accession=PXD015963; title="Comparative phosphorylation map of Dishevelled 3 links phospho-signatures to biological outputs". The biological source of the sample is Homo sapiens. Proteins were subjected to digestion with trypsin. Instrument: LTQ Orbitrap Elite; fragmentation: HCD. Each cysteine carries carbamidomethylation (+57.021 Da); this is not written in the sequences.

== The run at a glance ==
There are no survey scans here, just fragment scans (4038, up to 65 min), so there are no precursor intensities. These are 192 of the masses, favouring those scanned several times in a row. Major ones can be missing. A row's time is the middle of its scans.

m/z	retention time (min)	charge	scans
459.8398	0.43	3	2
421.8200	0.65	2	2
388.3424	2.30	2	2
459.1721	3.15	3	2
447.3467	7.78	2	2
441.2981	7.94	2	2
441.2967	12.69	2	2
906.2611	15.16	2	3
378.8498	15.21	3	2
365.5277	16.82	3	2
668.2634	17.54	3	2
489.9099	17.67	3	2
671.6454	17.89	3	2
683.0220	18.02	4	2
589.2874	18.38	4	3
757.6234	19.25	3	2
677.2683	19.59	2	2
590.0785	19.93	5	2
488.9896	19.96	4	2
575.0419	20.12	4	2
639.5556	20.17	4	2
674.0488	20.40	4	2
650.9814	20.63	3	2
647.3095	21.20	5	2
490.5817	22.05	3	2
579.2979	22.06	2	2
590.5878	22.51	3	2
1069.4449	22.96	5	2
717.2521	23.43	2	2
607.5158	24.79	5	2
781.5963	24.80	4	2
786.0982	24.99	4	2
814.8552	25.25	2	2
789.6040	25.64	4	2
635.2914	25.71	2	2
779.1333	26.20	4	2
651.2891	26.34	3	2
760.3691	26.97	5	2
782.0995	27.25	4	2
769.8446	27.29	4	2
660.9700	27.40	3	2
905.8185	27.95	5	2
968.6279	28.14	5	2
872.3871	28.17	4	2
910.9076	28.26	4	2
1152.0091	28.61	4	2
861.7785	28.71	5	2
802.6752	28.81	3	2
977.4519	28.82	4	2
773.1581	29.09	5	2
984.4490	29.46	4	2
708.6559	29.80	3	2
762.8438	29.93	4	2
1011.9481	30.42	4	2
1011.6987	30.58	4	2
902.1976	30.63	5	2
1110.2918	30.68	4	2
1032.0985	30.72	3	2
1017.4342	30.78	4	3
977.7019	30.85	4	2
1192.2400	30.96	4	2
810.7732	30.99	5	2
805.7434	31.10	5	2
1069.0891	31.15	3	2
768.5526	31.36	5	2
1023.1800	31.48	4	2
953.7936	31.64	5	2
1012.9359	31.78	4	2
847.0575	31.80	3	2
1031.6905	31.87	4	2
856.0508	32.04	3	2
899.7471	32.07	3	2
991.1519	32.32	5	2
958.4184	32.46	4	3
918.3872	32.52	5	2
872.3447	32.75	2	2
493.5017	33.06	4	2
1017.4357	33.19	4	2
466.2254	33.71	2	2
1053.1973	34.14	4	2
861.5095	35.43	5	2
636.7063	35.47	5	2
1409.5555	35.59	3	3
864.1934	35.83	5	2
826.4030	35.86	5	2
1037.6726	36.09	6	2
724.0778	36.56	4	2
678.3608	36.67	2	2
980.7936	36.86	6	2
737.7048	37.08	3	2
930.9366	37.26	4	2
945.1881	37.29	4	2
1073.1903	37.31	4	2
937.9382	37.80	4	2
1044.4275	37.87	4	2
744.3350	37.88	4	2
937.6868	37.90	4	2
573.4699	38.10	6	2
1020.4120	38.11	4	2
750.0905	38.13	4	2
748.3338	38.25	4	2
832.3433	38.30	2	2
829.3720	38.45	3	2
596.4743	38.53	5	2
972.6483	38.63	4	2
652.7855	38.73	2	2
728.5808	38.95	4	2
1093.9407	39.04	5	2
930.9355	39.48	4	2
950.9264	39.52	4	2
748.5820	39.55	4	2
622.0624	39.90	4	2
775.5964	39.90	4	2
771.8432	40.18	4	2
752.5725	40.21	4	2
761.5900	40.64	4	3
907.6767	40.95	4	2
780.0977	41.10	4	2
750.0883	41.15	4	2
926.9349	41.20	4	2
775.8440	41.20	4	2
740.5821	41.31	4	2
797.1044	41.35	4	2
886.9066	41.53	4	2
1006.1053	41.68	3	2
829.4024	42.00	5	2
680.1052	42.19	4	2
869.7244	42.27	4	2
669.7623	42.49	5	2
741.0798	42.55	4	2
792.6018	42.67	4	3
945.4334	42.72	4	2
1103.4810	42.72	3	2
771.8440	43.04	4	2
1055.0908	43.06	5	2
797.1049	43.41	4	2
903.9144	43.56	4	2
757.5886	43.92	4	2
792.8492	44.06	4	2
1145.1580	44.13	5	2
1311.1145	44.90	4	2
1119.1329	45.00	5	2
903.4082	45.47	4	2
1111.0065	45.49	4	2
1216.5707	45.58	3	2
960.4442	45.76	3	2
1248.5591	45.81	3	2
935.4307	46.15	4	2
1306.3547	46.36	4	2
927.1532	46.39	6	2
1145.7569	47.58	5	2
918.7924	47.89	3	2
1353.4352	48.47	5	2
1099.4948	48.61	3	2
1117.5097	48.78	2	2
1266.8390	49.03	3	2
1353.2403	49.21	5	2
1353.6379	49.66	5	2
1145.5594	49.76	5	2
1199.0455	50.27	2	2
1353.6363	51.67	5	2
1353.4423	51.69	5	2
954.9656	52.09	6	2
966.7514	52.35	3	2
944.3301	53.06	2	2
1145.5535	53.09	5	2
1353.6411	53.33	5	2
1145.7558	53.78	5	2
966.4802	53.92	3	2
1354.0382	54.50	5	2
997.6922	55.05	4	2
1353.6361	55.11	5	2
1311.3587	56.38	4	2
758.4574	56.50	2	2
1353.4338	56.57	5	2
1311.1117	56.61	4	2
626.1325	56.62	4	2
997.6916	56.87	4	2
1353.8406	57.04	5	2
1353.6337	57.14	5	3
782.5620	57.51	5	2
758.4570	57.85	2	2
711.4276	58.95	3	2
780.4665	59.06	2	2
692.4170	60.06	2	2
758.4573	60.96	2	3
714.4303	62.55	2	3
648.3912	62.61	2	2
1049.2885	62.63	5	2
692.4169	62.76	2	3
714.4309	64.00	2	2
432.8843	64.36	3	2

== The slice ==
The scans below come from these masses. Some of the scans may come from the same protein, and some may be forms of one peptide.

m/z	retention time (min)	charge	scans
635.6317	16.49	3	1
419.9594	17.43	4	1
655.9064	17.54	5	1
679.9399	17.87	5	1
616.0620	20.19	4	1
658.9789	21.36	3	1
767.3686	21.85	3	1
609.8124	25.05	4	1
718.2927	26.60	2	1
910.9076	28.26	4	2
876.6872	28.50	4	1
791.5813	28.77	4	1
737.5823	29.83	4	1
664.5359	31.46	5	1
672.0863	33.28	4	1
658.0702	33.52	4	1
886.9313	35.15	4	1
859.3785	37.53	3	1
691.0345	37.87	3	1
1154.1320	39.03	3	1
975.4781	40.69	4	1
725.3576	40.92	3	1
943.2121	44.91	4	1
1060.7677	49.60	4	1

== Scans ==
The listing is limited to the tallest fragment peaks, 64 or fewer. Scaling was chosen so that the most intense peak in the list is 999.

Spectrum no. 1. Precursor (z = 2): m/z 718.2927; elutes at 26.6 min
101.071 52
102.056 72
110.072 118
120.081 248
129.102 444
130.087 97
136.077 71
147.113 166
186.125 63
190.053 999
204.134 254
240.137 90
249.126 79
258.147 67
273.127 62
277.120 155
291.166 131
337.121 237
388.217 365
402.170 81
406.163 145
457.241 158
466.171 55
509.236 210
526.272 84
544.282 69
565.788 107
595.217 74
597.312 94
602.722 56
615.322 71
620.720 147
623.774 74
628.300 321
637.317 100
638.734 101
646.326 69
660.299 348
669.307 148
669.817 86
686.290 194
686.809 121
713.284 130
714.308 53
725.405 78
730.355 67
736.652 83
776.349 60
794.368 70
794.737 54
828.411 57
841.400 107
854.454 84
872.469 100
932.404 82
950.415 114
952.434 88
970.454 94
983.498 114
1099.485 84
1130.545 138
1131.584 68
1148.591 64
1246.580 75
Proposed peptide: [Acetyl]-M[Oxidation]FEEKASS[Phospho]PSGK [very likely, 95%]
Annotation:
mz,ion
102.056,imm. E
120.081,imm. F
129.102,y1-H2O
130.087,y1-NH3
147.113,y1
186.125,y2-H2O
190.053,b1
204.134,y2
291.166,y3
337.121,b2
388.217,y4
406.163,int(FEE)
457.241,y5-H3PO4
466.171,b3
544.282,y6-H3PO4
595.217,b4
615.322,y7-H3PO4
623.774,y11++
669.307,parent-H3PO4++
713.284,y7
1099.485,y10

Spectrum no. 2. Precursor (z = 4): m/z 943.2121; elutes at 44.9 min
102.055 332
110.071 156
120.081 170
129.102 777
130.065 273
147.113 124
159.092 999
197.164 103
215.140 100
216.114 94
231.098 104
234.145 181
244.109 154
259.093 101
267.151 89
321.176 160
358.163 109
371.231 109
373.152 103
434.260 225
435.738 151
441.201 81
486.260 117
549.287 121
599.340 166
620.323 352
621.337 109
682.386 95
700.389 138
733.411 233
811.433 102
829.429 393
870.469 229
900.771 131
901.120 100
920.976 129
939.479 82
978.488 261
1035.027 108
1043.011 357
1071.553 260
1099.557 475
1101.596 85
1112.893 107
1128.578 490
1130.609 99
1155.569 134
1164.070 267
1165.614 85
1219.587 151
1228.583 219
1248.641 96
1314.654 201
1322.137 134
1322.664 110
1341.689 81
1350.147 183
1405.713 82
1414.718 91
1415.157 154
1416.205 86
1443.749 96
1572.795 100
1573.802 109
Proposed peptide: KIEDLTELEGWEELEDNEKEQITQHIADLSSK [near certain, 99%]
Annotation:
mz,ion
102.055,imm. E
110.071,imm. H
129.102,y1-H2O
147.113,y1
159.092,imm. W
215.140,int(LT)
216.114,int(GW-CO)
231.098,int(TE)
234.145,y2
244.109,int(GW)
259.093,int(EE)
321.176,y3
358.163,int(IED)
371.231,b3
373.152,int(EGW)
434.260,y4
435.738,y8++
486.260,b4
549.287,y5
599.340,b5
620.323,y6
682.386,b6-H2O
700.389,b6
733.411,y7
829.429,b7
870.469,y8
920.976,y16++
978.488,y17++
1043.011,y18++
1071.553,b9
1099.557,y10
1128.578,b10
1155.569,y20-NH3++
1164.070,y20++
1219.587,y21-H2O++
1228.583,y21++
1314.654,b11
1350.147,y23++

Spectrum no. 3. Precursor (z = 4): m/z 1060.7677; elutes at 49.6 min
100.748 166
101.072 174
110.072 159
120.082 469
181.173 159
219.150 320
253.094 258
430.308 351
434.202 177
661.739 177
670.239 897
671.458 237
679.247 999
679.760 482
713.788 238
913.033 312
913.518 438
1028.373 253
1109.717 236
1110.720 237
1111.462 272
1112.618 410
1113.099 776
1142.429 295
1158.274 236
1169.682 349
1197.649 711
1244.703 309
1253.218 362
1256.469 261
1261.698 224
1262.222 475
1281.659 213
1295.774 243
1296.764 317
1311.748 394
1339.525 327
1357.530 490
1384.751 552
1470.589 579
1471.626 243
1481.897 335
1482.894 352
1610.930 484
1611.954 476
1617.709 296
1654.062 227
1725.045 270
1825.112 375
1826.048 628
Proposed peptide: HDSEQDNSDNNTIFVQGLGENVTIESVADYFKQIGIIK at M+2 [toss-up, 60%]
Annotation:
mz,ion
101.072,imm. Q
110.072,imm. H
120.082,imm. F
253.094,b2
430.308,y4
670.239,b12-H2O++
671.458,y6
679.247,b12++
913.033,y16++
1028.373,b9
1112.618,y20++
1142.429,b10
1197.649,y22++
1256.469,b11
1261.698,y23++
1295.774,y11
1357.530,b12
1384.751,y25++
1470.589,b13
1610.930,y14

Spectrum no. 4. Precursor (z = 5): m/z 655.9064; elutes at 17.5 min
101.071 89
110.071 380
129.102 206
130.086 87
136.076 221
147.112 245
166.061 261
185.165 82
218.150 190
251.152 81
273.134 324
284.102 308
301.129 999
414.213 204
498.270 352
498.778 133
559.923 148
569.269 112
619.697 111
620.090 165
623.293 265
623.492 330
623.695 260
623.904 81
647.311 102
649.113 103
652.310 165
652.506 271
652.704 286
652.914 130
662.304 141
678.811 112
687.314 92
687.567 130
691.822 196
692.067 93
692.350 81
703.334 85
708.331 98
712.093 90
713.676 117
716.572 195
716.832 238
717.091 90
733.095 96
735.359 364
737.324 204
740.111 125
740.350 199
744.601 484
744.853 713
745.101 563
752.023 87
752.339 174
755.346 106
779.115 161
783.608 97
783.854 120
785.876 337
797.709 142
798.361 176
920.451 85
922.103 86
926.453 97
Proposed peptide: YHLVDKEHDSAEGSHTSGQSN[Deamidated]GRDHQALAK [very likely, 85%]
Annotation:
mz,ion
101.071,imm. Q
110.071,imm. H
129.102,y1-H2O
130.086,y1-NH3
136.076,imm. Y
147.112,y1
218.150,y2
273.134,a2
301.129,b2
414.213,b3
498.270,y9++
569.269,b9++
623.293,y29^5
623.492,y29^5 isotope
623.695,y29^5 2nd isotope
652.310,parent-H2O^5
652.506,parent-NH3^5
652.704,parent-NH3^5 isotope
713.676,y21+++
735.359,y14++
785.876,y15++
926.453,y18++

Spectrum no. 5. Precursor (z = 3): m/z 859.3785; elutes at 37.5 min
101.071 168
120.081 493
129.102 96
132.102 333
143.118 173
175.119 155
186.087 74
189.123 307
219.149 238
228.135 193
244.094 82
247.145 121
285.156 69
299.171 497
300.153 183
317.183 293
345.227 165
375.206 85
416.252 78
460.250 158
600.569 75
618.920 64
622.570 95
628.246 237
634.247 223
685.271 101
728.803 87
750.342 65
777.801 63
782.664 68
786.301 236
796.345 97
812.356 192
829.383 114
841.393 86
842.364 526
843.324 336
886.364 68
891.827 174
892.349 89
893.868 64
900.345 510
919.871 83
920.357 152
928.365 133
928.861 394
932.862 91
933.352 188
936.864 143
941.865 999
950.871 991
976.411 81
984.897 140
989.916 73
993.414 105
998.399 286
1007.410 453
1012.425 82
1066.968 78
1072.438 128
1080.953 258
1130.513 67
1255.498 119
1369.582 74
Proposed peptide: DQGSRHDSEQDNSDNNTIFVQGL [near certain, 99%]
Annotation:
mz,ion
101.071,imm. Q
120.081,imm. F
132.102,y1
186.087,int(QG)
189.123,y2
219.149,int(FV-CO)
228.135,int(VQ)
244.094,b2
247.145,int(FV)
285.156,int(VQG)
299.171,y3-H2O
300.153,y3-NH3
317.183,y3
375.206,int(FVQ)
416.252,y4
628.246,b11++
685.271,b12++
786.301,b14++
796.345,b7
843.324,b15++
891.827,b16-NH3++
900.345,b16++
941.865,b17-H2O++
950.871,b17++
998.399,b18-H2O++
1007.410,b18++
1072.438,b19-NH3++
1080.953,b19++
1255.498,b11

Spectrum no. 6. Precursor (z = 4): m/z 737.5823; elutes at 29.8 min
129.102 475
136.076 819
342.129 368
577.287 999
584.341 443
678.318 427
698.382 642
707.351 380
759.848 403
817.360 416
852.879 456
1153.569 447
Proposed peptide: DKLNINPEDGM[Oxidation]ADYSDPSYVKQM[Oxidation]ER [very likely, 90%]
Annotation:
mz,ion
136.076,imm. Y
342.129,int(PED)
577.287,y9++
584.341,b5
678.318,y11++
698.382,b6
707.351,y5
759.848,y12++
817.360,y13++
852.879,y14++
1153.569,y9

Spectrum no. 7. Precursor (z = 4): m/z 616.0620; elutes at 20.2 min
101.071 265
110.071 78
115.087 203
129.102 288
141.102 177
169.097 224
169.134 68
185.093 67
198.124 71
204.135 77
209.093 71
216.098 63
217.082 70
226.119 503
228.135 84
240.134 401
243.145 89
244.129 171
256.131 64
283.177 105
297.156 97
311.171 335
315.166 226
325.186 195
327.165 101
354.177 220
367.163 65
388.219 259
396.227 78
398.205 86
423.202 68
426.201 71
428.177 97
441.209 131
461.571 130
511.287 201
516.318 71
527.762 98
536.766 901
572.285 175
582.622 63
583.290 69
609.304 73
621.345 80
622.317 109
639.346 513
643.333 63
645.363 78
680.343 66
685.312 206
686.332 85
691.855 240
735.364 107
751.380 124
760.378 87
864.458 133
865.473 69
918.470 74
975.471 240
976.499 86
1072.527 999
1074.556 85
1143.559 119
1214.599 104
Proposed peptide: DKAPVQPQQSPAAAPGGTDEKPSGK [near certain, 99%]
Annotation:
mz,ion
101.071,imm. Q
129.102,y1-H2O
141.102,int(AP-CO)
169.097,int(AP)
185.093,int(SP)
204.135,y2
216.098,int(QS)
217.082,int(TD)
226.119,b2-H2O
228.135,int(VQ)
240.134,int(PAA)
244.129,b2
256.131,int(SPA)
297.156,b3-H2O
311.171,b6-H2O++
315.166,b3
325.186,int(PVQ)
327.165,int(SPAA)
354.177,int(QPQ)
388.219,y4
396.227,int(APVQ)
428.177,int(PGGTD)
441.209,int(PQQS)
461.571,y15+++
511.287,b5
516.318,y5
527.762,y11-H2O++
536.766,y11++
572.285,y12++
622.317,b6-NH3
639.346,b6
645.363,y6
691.855,y15++
735.364,y16++
760.378,y7
864.458,b8
975.471,y10
1072.527,y11
1143.559,y12
1214.599,y13

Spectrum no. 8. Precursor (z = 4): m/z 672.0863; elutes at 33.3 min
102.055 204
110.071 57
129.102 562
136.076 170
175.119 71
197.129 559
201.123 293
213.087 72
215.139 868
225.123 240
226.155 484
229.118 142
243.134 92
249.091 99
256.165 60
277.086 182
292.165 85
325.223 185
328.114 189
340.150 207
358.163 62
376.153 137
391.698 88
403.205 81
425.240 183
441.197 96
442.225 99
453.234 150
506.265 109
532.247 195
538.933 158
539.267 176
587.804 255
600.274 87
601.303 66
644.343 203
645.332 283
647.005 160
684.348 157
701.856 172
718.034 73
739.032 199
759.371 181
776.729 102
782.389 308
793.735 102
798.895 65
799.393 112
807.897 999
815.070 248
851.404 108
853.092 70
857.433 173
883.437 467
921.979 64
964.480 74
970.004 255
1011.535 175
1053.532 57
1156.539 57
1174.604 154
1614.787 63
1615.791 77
Proposed peptide: ELDIM[Oxidation]EPKVPDDIYKTHLENNR [near certain, 99%]
Annotation:
mz,ion
102.055,a1
110.071,imm. H
136.076,imm. Y
175.119,y1
197.129,int(VP)
201.123,int(LD-CO)
213.087,int(PD)
215.139,a2
225.123,b2-H2O
226.155,int(PK)
229.118,int(LD)
243.134,b2
249.091,int(M[Oxidation]E-CO)
277.086,int(M[Oxidation]E)
292.165,int(YK)
325.223,int(PKV)
328.114,int(PDD)
340.150,b3-H2O
358.163,b3
376.153,int(DIM[Oxidation])
391.698,y6++
403.205,y3
441.197,int(PDDI)
442.225,y7++
453.234,b4-H2O
506.265,y8++
532.247,y4
538.933,y13+++
539.267,y13+++ isotope
587.804,y9++
600.274,b5-H2O
644.343,y10++
645.332,y5
647.005,y16+++
701.856,y11++
739.032,y18+++
759.371,y12++
776.729,y19+++
782.389,y6
798.895,y13-H2O++
799.393,y13-H2O++ isotope
807.897,y13++
815.070,y20+++
857.433,y14++
883.437,y7
970.004,y16++
1011.535,y8
1053.532,b9-H2O
1174.604,y9
1614.787,y13
1615.791,y13 isotope

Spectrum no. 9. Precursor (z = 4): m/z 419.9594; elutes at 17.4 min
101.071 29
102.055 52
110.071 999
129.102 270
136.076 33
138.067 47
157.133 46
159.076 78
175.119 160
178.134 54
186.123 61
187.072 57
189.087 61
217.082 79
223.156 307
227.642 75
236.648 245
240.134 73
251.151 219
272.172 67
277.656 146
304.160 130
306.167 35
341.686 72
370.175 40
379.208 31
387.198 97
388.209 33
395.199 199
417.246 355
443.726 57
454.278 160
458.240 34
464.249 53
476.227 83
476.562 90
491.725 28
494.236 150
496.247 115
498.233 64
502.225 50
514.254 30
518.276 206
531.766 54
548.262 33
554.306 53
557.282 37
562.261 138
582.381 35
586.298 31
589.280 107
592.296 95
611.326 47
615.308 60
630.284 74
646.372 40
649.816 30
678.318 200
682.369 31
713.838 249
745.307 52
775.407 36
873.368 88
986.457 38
Proposed peptide: GKNSIDASEEKPVM[Oxidation]R [very likely, 90%]
Annotation:
mz,ion
102.055,imm. E
175.119,y1
186.123,b2
272.172,a3
370.175,b4-NH3
379.208,y6-H2O++
387.198,b4
388.209,y6++
443.726,y7-H2O++
454.278,y4-CH4SO
464.249,y8-CH4SO++
496.247,y8++
518.276,y4
531.766,y9++
557.282,y10-CH4SO++
589.280,y10++
615.308,b6
646.372,y5
775.407,y6

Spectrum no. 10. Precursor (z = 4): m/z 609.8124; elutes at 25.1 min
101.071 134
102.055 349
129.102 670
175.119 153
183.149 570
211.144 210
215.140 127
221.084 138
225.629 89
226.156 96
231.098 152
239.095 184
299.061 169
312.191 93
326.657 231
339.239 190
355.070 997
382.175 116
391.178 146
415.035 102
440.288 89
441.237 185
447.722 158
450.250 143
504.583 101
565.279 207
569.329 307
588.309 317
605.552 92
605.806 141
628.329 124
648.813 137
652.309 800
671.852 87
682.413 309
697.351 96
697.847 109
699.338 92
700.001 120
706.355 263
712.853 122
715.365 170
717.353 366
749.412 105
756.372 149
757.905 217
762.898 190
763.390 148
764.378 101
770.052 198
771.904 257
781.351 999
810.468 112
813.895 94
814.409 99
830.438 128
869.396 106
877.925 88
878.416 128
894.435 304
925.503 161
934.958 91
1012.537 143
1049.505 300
Proposed peptide: KPITEIQDSKDSSLLESDM[Oxidation]KR [near certain, 99%]
Annotation:
mz,ion
101.071,imm. Q
102.055,imm. E
175.119,y1
183.149,int(PI-CO)
211.144,int(PI)
215.140,int(IT)
225.629,y3++
226.156,b2
231.098,int(TE)
312.191,int(PIT)
326.657,y5++
339.239,b3
382.175,y6-H2O++
391.178,y6++
440.288,b4
441.237,int(PITE)
447.722,y7++
450.250,y3
504.583,y13+++
565.279,y4
569.329,b5
588.309,y5-CH4SO
605.552,parent-NH3++++
605.806,parent-NH3++++ isotope
628.329,b11++
648.813,y11++
652.309,y5
671.852,b12++
682.413,b6
700.001,y18+++
706.355,b13-H2O++
712.853,y12++
715.365,b13++
717.353,y6-CH4SO
756.372,y13++
762.898,b14-H2O++
763.390,b14-NH3++
770.052,y20+++
771.904,b14++
781.351,y6
810.468,b7
813.895,y14++
830.438,y7-CH4SO
869.396,y15-NH3++
877.925,y15++
894.435,y7
925.503,b8
1012.537,b9
1049.505,y18++

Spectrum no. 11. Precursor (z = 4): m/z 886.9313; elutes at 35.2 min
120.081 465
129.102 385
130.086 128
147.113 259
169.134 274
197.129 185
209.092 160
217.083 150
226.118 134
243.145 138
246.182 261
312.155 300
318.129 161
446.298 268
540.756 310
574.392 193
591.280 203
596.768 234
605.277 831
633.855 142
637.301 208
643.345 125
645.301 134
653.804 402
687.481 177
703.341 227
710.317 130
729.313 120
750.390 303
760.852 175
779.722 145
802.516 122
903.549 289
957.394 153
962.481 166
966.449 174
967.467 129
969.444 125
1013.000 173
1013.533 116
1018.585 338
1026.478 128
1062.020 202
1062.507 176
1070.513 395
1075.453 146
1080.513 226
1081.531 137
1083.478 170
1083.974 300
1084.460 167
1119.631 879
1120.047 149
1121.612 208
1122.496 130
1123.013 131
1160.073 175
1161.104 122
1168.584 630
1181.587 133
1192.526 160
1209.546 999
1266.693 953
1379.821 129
Proposed peptide: NKEQHLSENEPVDTNSDNNLFTDTDLKSIVK [near certain, 99%]
Annotation:
mz,ion
120.081,imm. F
129.102,y1-H2O
130.086,y1-NH3
147.113,y1
169.134,int(PV-CO)
197.129,int(PV)
217.083,int(SE)
226.118,b2-NH3
243.145,b2
246.182,y2
312.155,int(PVD)
318.129,int(TDT)
446.298,y4
540.756,b9++
574.392,y5
596.768,b10-NH3++
605.277,b10++
633.855,y11++
637.301,b5
645.301,b11-NH3++
653.804,b11++
687.481,y6
703.341,b12++
750.390,b6
760.852,b13++
802.516,y7
903.549,y8
962.481,y17++
966.449,b8
969.444,b17++
1013.000,y18++
1018.585,y9
1062.020,y19-NH3++
1062.507,b9-H2O
1070.513,y19++
1080.513,b9
1083.478,b19++
1083.974,b19++ isotope
1119.631,y10
1120.047,y20++
1160.073,y21-NH3++
1168.584,y21++
1192.526,b10-NH3
1209.546,b10
1266.693,y11

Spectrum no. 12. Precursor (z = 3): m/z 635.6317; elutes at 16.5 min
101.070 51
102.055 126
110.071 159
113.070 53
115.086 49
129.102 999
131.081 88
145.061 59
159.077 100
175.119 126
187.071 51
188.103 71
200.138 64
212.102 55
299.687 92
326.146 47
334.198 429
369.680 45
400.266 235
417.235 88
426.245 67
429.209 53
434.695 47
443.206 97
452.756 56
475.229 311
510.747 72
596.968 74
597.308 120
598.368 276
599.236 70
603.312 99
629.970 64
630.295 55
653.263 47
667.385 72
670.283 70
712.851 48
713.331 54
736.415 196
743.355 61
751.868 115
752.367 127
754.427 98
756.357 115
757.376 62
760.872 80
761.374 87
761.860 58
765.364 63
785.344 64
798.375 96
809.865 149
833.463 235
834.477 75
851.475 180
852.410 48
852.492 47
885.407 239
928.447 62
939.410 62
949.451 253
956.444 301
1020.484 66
Proposed peptide: SAKPNNSGEAPSS[Phospho]PTPKR [near certain, 98%]
Annotation:
mz,ion
102.055,imm. E
131.081,a2
145.061,int(SG)
159.077,b2
175.119,y1
187.071,int(GE)
200.138,int(AK)
212.102,int(PN)
299.687,y5++
326.146,int(PNN)
334.198,y6-H3PO4++
369.680,b8-H2O++
400.266,y3
426.245,y8-H3PO4++
434.695,b9-NH3++
443.206,b9++
475.229,y8++
510.747,y9++
598.368,y5
667.385,y6-H3PO4
754.427,y7-H3PO4
756.357,b8
760.872,y15-H3PO4++
761.374,y15-H3PO4++ isotope
765.364,y6
809.865,y15++
851.475,y8-H3PO4
885.407,b9
928.447,a10
939.410,b10-NH3
949.451,y8
956.444,b10
1020.484,y9

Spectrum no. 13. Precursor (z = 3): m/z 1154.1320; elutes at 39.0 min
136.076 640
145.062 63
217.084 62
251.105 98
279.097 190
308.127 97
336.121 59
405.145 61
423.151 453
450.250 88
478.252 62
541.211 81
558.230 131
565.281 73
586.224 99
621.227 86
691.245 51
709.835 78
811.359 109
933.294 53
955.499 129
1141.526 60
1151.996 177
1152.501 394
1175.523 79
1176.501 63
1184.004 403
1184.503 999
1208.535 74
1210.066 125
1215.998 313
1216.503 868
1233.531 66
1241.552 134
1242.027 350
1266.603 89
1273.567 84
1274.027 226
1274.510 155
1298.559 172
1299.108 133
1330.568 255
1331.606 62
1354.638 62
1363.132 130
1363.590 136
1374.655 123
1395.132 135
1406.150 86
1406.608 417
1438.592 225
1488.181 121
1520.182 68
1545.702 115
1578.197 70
Proposed peptide: SGYDYSELDPEM[Oxidation]EM[Oxidation]AYEGQYDAYRDQFR [very likely, 90%]
Annotation:
mz,ion
136.076,imm. Y
145.062,b2
308.127,b3
336.121,int(GYD)
405.145,b4-H2O
423.151,b4
450.250,y3
478.252,y7++
565.281,y4
586.224,b5
709.835,y11++
955.499,y7
1215.998,y19++
1216.503,y19++ isotope

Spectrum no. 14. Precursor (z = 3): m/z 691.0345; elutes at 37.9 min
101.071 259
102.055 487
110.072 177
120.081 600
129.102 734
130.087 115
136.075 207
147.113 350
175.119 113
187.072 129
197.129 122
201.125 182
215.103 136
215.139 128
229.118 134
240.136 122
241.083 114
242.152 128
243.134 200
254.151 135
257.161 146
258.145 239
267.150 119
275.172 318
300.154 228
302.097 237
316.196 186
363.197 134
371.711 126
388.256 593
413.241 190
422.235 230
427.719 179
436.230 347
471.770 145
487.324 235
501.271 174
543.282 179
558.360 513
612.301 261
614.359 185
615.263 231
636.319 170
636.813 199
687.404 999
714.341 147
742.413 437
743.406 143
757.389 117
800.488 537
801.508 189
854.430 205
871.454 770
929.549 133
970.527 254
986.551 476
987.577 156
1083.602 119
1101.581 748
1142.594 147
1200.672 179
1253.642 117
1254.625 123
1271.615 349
Proposed peptide: KKEDLQEVDGEIEAVLQK [near certain, 99%]
Annotation:
mz,ion
101.071,imm. Q
102.055,imm. E
129.102,b2++
130.087,y1-NH3
147.113,y1
187.072,int(GE)
201.125,int(DL-CO)
215.103,int(VD)
215.139,int(EI-CO)
229.118,int(DL)
242.152,int(LQ)
243.134,int(EI)
257.161,y2-H2O
258.145,y2-NH3
275.172,y2
300.154,int(GEI)
302.097,int(DGE)
363.197,b6-NH3++
371.711,b6++
388.256,y3
413.241,int(IEAV)
427.719,b7-NH3++
436.230,b7++
487.324,y4
501.271,b4
543.282,b9++
558.360,y5
687.404,y6
742.413,b6
800.488,y7
854.430,b7-NH3
871.454,b7
970.527,b8
986.551,y9
1101.581,y10
1271.615,b11

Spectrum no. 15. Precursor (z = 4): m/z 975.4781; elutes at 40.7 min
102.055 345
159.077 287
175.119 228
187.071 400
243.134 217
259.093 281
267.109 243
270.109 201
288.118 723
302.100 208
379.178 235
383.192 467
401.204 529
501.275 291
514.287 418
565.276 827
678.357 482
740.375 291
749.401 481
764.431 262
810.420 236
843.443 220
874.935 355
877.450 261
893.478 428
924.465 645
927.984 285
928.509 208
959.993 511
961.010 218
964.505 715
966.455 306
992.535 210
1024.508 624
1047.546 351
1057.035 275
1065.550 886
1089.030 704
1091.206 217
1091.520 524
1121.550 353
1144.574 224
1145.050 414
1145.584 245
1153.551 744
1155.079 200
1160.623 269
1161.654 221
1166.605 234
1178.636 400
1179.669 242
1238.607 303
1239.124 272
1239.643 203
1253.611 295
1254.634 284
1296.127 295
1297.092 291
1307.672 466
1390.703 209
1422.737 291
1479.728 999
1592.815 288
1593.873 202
Proposed peptide: DATLLIHEATLEDGLEEEAVEKTHSTTSQAISVGM[Oxidation]R at M+1 [near certain, 99%]
Annotation:
mz,ion
102.055,imm. E
159.077,a2
175.119,y1
187.071,b2
243.134,int(LE)
259.093,int(EE)
267.109,int(HE)
270.109,b3-H2O
288.118,b3
302.100,int(EDG)
379.178,y3
383.192,b4-H2O
401.204,b4
501.275,y5-CH4SO
514.287,b5
565.276,y5
678.357,y6
740.375,b14++
749.401,y7
764.431,b7
810.420,y15++
874.935,y16++
877.450,y8
893.478,b8
924.465,y17++
927.984,y18-CH4SO++
959.993,y18++
964.505,b9
1024.508,y19++
1047.546,b10-H2O
1057.035,y20-CH4SO++
1065.550,b10
1089.030,y20++
1091.206,y30+++
1121.550,y21-CH4SO++
1145.050,y21-NH3++
1153.551,y21++
1160.623,b11-H2O
1166.605,y11
1178.636,b11
1238.607,y23++
1253.611,y12
1254.634,b23++
1296.127,y24++
1307.672,b12
1422.737,b13
1479.728,b14
1592.815,b15

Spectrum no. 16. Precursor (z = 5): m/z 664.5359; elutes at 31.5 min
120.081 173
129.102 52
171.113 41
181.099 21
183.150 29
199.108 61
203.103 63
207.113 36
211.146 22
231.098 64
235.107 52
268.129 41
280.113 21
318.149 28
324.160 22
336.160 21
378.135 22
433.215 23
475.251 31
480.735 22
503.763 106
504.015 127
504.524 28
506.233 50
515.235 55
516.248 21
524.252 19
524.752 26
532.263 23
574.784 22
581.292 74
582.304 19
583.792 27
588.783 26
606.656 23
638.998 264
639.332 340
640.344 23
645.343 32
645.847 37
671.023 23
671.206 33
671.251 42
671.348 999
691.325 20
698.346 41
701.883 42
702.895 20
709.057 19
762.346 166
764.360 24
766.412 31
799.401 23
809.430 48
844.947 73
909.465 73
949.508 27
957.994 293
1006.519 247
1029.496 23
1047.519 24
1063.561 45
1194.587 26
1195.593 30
Proposed peptide: TEM[Oxidation]KQGAPTSFLPPEASQLKPDRQQFQSR [near certain, 99%]
Annotation:
mz,ion
120.081,imm. F
171.113,int(PT-CO)
181.099,int(PT-H2O)
183.150,int(LP-CO)
199.108,int(PT)
203.103,a2
207.113,int(SF-CO)
211.146,int(LP)
231.098,b2
235.107,int(SF)
378.135,b3
475.251,y7++
480.735,b9++
506.233,b4
515.235,b10-H2O++
524.252,b10++
581.292,y9++
606.656,y15+++
638.998,y16+++
639.332,y16+++ isotope
645.343,y10++
645.847,y10++ isotope
671.348,y17+++
698.346,b7-CH4SO
701.883,y11++
762.346,b7
809.430,y13++
844.947,y14++
909.465,y15++
949.508,y7
957.994,y16++
1006.519,y17++

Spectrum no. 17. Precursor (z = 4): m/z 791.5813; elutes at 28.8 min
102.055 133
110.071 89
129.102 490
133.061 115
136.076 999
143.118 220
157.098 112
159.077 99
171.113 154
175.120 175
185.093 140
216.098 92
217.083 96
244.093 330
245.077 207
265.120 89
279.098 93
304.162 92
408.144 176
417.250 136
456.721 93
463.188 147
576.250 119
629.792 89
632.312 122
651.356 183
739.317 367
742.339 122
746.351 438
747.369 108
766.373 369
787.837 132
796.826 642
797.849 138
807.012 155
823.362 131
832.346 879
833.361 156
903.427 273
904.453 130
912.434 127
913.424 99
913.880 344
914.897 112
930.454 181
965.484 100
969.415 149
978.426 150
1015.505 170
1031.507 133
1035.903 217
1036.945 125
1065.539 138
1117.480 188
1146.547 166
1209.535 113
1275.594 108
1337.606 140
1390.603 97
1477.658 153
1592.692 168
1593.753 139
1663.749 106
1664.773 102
Proposed peptide: GLKEGM[Oxidation]NPSYDEYADSDEDQHDAYLER [near certain, 99%]
Annotation:
mz,ion
102.055,imm. E
110.071,imm. H
136.076,imm. Y
143.118,a2
157.098,int(PS-CO)
171.113,b2
175.120,y1
185.093,int(PS)
216.098,int(DQ-CO)
217.083,int(DE-CO)
244.093,int(DQ)
245.077,int(DE)
279.098,int(YD)
304.162,y2
408.144,int(YDE)
417.250,y3
456.721,b9-H2O++
632.312,b6
651.356,y5
739.317,y12++
746.351,b7
766.373,y6
787.837,y13-H2O++
796.826,y13++
832.346,y14++
903.427,y7
912.434,b9-H2O
913.424,b9-NH3
913.880,y15++
1031.507,y8
1035.903,y17++
1390.603,y11

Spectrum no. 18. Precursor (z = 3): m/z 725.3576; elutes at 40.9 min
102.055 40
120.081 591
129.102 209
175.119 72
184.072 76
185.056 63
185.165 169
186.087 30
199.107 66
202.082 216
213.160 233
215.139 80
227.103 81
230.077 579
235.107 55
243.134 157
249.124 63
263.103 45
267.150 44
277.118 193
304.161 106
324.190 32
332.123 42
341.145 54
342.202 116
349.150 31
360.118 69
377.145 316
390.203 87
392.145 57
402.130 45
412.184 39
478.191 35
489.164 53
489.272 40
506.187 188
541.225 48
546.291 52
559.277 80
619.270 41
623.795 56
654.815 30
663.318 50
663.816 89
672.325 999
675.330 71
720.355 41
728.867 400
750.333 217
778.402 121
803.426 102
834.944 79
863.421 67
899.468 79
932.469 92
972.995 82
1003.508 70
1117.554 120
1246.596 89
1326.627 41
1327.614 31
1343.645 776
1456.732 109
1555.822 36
Proposed peptide: NDFEIVLPENAEKELEER [near certain, 99%]
Annotation:
mz,ion
102.055,imm. E
120.081,imm. F
175.119,y1
185.165,int(IV-CO)
186.087,int(NA)
199.107,int(PE-CO)
202.082,a2
213.160,int(IV)
215.139,int(EI-CO)
227.103,int(PE)
230.077,b2
235.107,int(DF-CO)
243.134,int(EI)
249.124,int(FE-CO)
263.103,int(DF)
277.118,int(FE)
304.161,y2
324.190,int(EIV-H2O)
341.145,int(PEN)
342.202,int(EIV)
349.150,a3
360.118,b3-NH3
377.145,b3
390.203,int(FEI)
392.145,int(DFE)
412.184,int(PENA)
478.191,a4
489.164,b4-NH3
489.272,int(FEIV)
506.187,b4
541.225,int(PENAE)
546.291,y4
559.277,y9++
619.270,b5
623.795,y10++
663.318,y11-H2O++
663.816,y11-NH3++
672.325,y11++
675.330,y5
720.355,y12-NH3++
728.867,y12++
778.402,y13++
803.426,y6
834.944,y14++
899.468,y15++
932.469,y7
972.995,y16++
1003.508,y8
1117.554,y9
1246.596,y10
1326.627,y11-NH3
1343.645,y11
1456.732,y12

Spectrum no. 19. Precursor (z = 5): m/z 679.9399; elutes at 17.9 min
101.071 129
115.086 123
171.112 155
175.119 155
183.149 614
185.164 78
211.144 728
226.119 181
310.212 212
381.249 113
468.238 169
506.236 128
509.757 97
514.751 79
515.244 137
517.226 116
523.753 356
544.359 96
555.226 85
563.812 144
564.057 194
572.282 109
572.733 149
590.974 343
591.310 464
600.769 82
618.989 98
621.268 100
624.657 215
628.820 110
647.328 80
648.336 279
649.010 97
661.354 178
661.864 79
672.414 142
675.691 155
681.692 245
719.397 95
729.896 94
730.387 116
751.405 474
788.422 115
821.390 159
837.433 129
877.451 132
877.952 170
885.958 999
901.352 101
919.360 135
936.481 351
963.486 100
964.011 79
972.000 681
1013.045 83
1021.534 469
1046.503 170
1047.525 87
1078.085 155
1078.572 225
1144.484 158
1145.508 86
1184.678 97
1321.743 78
Proposed peptide: GSAS[Phospho]PHKSSPQPLVATPSQHHQQQQQQIKR [likely, 70%]; or GS[Phospho]ASPHKSSPQPLVATPSQHHQQQQQQIKR [long shot, 15%]
The doubt is over which residue is modified.
Annotation, assuming the first:
mz,ion
101.071,imm. Q
171.112,int(VA)
175.119,y1
183.149,int(PL-CO)
211.144,int(PL)
226.119,int(PQ)
310.212,int(PLV)
381.249,int(PLVA)
523.753,b11-H3PO4++
544.359,y4
572.282,b12-H3PO4++
590.974,y14+++
591.310,y14+++ isotope
621.268,b12++
624.657,y15+++
628.820,b13-H3PO4++
647.328,b7-H3PO4
648.336,y16+++
661.354,y10++
672.414,y5
751.405,y19+++
821.390,b9-H3PO4
837.433,y13++
877.451,y14-NH3++
877.952,y14-NH3++ isotope
885.958,y14++
901.352,b9-H2O
919.360,b9
936.481,y15++
963.486,y16-NH3++
972.000,y16++
1021.534,y17++
1046.503,b11-H3PO4
1078.085,y18++
1144.484,b11

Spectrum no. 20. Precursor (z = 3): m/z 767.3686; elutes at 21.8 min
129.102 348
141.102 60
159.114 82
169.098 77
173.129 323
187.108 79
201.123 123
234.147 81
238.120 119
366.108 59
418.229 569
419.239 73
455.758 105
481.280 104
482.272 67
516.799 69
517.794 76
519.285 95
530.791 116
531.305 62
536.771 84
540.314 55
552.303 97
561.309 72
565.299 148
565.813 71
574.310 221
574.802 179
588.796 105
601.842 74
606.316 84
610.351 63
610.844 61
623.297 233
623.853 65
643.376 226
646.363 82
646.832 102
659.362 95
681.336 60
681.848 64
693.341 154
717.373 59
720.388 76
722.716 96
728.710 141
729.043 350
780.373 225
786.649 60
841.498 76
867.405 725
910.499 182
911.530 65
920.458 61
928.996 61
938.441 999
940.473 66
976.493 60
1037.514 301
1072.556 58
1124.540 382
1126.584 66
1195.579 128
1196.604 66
Proposed peptide: SLKKDAPTS[Phospho]PASVASSSSTPSSK [very likely, 85%]; or SLKKDAPT[Phospho]SPASVASSSSTPSSK [long shot, 15%]
The doubt is over which residue is modified.
Annotation, assuming the first:
mz,ion
129.102,y1-H2O
141.102,int(AP-CO)
159.114,int(SV-CO)
169.098,int(AP)
173.129,a2
187.108,int(SV)
201.123,b2
234.147,y2
366.108,int(PTS[Phospho])
418.229,y4
455.758,b9-H3PO4++
606.316,y6
623.297,b12-H2O++
643.376,b6
681.336,y15-H3PO4++
693.341,y7
780.373,y8
867.405,y9
910.499,b9-H3PO4
938.441,y10
1037.514,y11
1124.540,y12
1195.579,y13

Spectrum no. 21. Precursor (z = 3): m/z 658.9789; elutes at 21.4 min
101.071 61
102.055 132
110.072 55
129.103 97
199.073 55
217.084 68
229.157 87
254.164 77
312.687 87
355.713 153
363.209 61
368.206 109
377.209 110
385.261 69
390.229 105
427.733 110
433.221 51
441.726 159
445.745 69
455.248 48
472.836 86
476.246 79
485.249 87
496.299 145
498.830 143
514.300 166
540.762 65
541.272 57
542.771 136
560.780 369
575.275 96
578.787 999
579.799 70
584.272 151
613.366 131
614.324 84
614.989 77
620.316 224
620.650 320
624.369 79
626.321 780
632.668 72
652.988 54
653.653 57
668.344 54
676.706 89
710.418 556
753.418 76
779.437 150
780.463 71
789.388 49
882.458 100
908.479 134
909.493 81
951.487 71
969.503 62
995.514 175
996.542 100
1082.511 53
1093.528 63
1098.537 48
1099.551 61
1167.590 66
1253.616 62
Proposed peptide: RPNKQEESES[Phospho]PVERPL [near certain, 98%]
Annotation:
mz,ion
101.071,imm. Q
102.055,imm. E
199.073,int(ES-H2O)
217.084,int(ES)
229.157,y2
254.164,b2
312.687,b5++
355.713,y6++
368.206,b3
377.209,b6++
385.261,y3
390.229,y7-H3PO4++
433.221,b7-NH3++
441.726,b7++
476.246,b8-H2O++
485.249,b8++
496.299,b4
514.300,y4
540.762,b9-H2O++
584.272,b10-H3PO4++
613.366,y5
624.369,b5
626.321,parent-H3PO4+++
652.988,parent-H2O+++
710.418,y6
753.418,b6
779.437,y7-H3PO4
882.458,b7
908.479,y8-H3PO4
951.487,b8-H2O
969.503,b8
995.514,y9-H3PO4
1098.537,b9
1253.616,y11-H3PO4

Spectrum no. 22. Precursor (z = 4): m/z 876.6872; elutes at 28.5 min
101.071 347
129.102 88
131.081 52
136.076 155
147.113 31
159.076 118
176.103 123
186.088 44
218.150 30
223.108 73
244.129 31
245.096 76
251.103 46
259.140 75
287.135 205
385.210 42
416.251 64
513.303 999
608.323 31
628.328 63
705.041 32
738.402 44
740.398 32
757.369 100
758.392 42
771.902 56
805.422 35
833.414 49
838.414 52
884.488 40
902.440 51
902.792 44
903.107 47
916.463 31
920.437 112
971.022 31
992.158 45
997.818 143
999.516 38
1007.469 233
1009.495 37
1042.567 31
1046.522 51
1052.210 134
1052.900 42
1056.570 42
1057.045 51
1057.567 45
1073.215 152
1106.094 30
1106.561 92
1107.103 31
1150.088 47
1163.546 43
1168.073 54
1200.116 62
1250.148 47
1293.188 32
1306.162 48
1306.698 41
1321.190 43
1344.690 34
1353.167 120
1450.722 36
Proposed peptide: TGQPM[Oxidation]IHIYLDKETGKPKGDATVSYEDPPTAK [very likely, 90%]
Annotation:
mz,ion
101.071,imm. Q
129.102,y1-H2O
131.081,a2
136.076,imm. Y
147.113,y1
159.076,b2
186.088,int(GQ)
218.150,y2
223.108,int(SY-CO)
244.129,int(DK)
245.096,int(PM[Oxidation])
251.103,int(SY)
259.140,a3
287.135,b3
416.251,y4
513.303,y5
608.323,int(PM[Oxidation]IHI)
628.328,y6
757.369,y7
838.414,y16++
916.463,b25+++
920.437,y8
997.818,b27+++
1007.469,y9
1073.215,y29+++

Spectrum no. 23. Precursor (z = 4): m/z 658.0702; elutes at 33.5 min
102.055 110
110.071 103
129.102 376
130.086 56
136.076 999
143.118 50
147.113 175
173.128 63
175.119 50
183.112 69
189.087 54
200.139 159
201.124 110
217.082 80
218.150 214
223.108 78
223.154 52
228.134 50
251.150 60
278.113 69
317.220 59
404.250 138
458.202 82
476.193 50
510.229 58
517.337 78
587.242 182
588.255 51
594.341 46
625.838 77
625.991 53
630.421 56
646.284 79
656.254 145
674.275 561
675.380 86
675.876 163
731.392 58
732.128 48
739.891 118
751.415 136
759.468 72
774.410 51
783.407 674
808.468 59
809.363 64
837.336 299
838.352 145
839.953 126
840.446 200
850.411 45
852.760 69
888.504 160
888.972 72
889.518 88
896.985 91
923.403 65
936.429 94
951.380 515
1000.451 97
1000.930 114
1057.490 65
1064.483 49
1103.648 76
Proposed peptide: GREDESYNISEVM[Oxidation]SKEEILSVAK [near certain, 99%]
Annotation:
mz,ion
102.055,imm. E
129.102,y1-H2O
130.086,y1-NH3
136.076,imm. Y
147.113,y1
189.087,int(ES-CO)
200.139,y2-H2O
201.124,y2-NH3
217.082,int(ES)
218.150,y2
228.134,int(NI)
278.113,int(YN)
317.220,y3
404.250,y4
458.202,b4
476.193,b8++
517.337,y5
587.242,b5
625.838,y11++
630.421,y6
646.284,a6
656.254,b6-H2O
674.275,b6
675.380,y12++
731.392,y13-NH3++
739.891,y13++
751.415,y14-CH4SO++
759.468,y7
774.410,y14-H2O++
783.407,y14++
837.336,b7
839.953,y15++
888.504,y8
896.985,y16++
951.380,b8
1000.451,b17++
1064.483,b9
1103.648,y10

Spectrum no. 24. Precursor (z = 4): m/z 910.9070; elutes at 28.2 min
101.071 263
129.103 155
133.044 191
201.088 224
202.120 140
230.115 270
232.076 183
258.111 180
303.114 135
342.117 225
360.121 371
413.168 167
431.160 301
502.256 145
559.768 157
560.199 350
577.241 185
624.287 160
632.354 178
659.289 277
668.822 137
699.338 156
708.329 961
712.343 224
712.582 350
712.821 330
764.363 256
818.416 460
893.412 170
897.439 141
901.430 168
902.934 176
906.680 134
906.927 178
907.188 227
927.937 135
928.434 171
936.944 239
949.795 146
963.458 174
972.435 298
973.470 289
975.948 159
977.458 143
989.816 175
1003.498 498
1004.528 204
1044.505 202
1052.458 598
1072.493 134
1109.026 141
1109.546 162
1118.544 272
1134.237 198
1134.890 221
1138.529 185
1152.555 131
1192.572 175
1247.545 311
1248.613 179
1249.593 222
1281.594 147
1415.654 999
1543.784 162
Proposed peptide: QTM[Oxidation]AEVFEKEQSICAAEEQPAEDGQGETNKNR [very likely, 90%]
Annotation:
mz,ion
101.071,a1
133.044,imm. C(cam)
201.088,int(AE)
202.120,a2
230.115,b2
232.076,int(CA)
258.111,int(EQ)
303.114,int(CAA)
360.121,b3-NH3
413.168,int(PAED)
431.160,b4-NH3
502.256,y9++
559.768,y10++
560.199,b5-NH3
624.287,y11++
632.354,y5
699.338,y13-H2O++
708.329,y13++
712.821,b12++
818.416,y7
972.435,y18++
975.948,b17-H2O++
1003.498,y9
1052.458,y19++
1247.545,y11
1415.654,y13

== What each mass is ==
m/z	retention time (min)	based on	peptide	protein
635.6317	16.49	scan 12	SAKPNNSGEAPSS[Phospho]PTPKR	LIG3
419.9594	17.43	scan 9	GKNSIDASEEKPVM[Oxidation]R	HELLS
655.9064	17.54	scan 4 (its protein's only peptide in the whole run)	YHLVDKEHDSAEGSHTSGQSN[Deamidated]GRDHQALAK	AGO2 (rests on one peptide)
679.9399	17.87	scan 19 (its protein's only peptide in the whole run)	GSAS[Phospho]PHKSSPQPLVATPSQHHQQQQQQIKR (site uncertain)	CXXC1 (rests on one peptide)
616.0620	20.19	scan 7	DKAPVQPQQSPAAAPGGTDEKPSGK	PSMD2
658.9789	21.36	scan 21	RPNKQEESES[Phospho]PVERPL	SRPK1
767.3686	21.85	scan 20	SLKKDAPTS[Phospho]PASVASSSSTPSSK (site uncertain)	TLE3
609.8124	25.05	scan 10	KPITEIQDSKDSSLLESDM[Oxidation]KR	NVL
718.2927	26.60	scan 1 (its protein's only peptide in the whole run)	[Acetyl]-M[Oxidation]FEEKASS[Phospho]PSGK	TARS1 (rests on one peptide)
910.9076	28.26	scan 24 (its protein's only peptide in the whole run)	QTM[Oxidation]AEVFEKEQSICAAEEQPAEDGQGETNKNR	SEC63 (rests on one peptide)
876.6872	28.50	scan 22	TGQPM[Oxidation]IHIYLDKETGKPKGDATVSYEDPPTAK	EWSR1
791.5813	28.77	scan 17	GLKEGM[Oxidation]NPSYDEYADSDEDQHDAYLER	SSRP1
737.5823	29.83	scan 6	DKLNINPEDGM[Oxidation]ADYSDPSYVKQM[Oxidation]ER	CDC5L
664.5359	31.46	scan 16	TEM[Oxidation]KQGAPTSFLPPEASQLKPDRQQFQSR	HNRNPUL1
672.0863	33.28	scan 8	ELDIM[Oxidation]EPKVPDDIYKTHLENNR	PSMD2
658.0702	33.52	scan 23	GREDESYNISEVM[Oxidation]SKEEILSVAK	HELLS
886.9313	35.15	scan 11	NKEQHLSENEPVDTNSDNNLFTDTDLKSIVK	NBN
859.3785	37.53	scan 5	DQGSRHDSEQDNSDNNTIFVQGL	FUS
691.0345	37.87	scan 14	KKEDLQEVDGEIEAVLQK	NVL
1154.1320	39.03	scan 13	SGYDYSELDPEM[Oxidation]EM[Oxidation]AYEGQYDAYRDQFR	AKAP8L
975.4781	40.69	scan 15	DATLLIHEATLEDGLEEEAVEKTHSTTSQAISVGM[Oxidation]R at M+1	ELAC2
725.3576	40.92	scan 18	NDFEIVLPENAEKELEER	CDC5L
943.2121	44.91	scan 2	KIEDLTELEGWEELEDNEKEQITQHIADLSSK	LIG3
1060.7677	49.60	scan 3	HDSEQDNSDNNTIFVQGLGENVTIESVADYFKQIGIIK at M+2 (uncertain)	FUS, if the peptide is right

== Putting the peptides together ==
- Scans 2 and 12: 2 peptides of DNA ligase 3 (LIG3, P49916). These scans cover residues 156-187 and 230-247 of its 1009 residues.
- Scans 6 and 18: 2 peptides of Cell division cycle 5-like protein (CDC5L, Q99459). These scans cover residues 446-470 and 488-505 of its 802 residues.
- Scans 7 and 8: 2 peptides of 26S proteasome non-ATPase regulatory subunit 2 (PSMD2, Q13200). These scans cover residues 7-31 and 336-357 of its 908 residues.
- Scans 9 and 23: 2 peptides of Lymphoid-specific helicase (HELLS, Q9NRZ9). These scans cover residues 112-126 and 130-152 of its 838 residues.
- Scans 10 and 14: 2 peptides of Nuclear valosin-containing protein-like (NVL, O15381). These scans cover residues 199-219 and 231-248 of its 856 residues.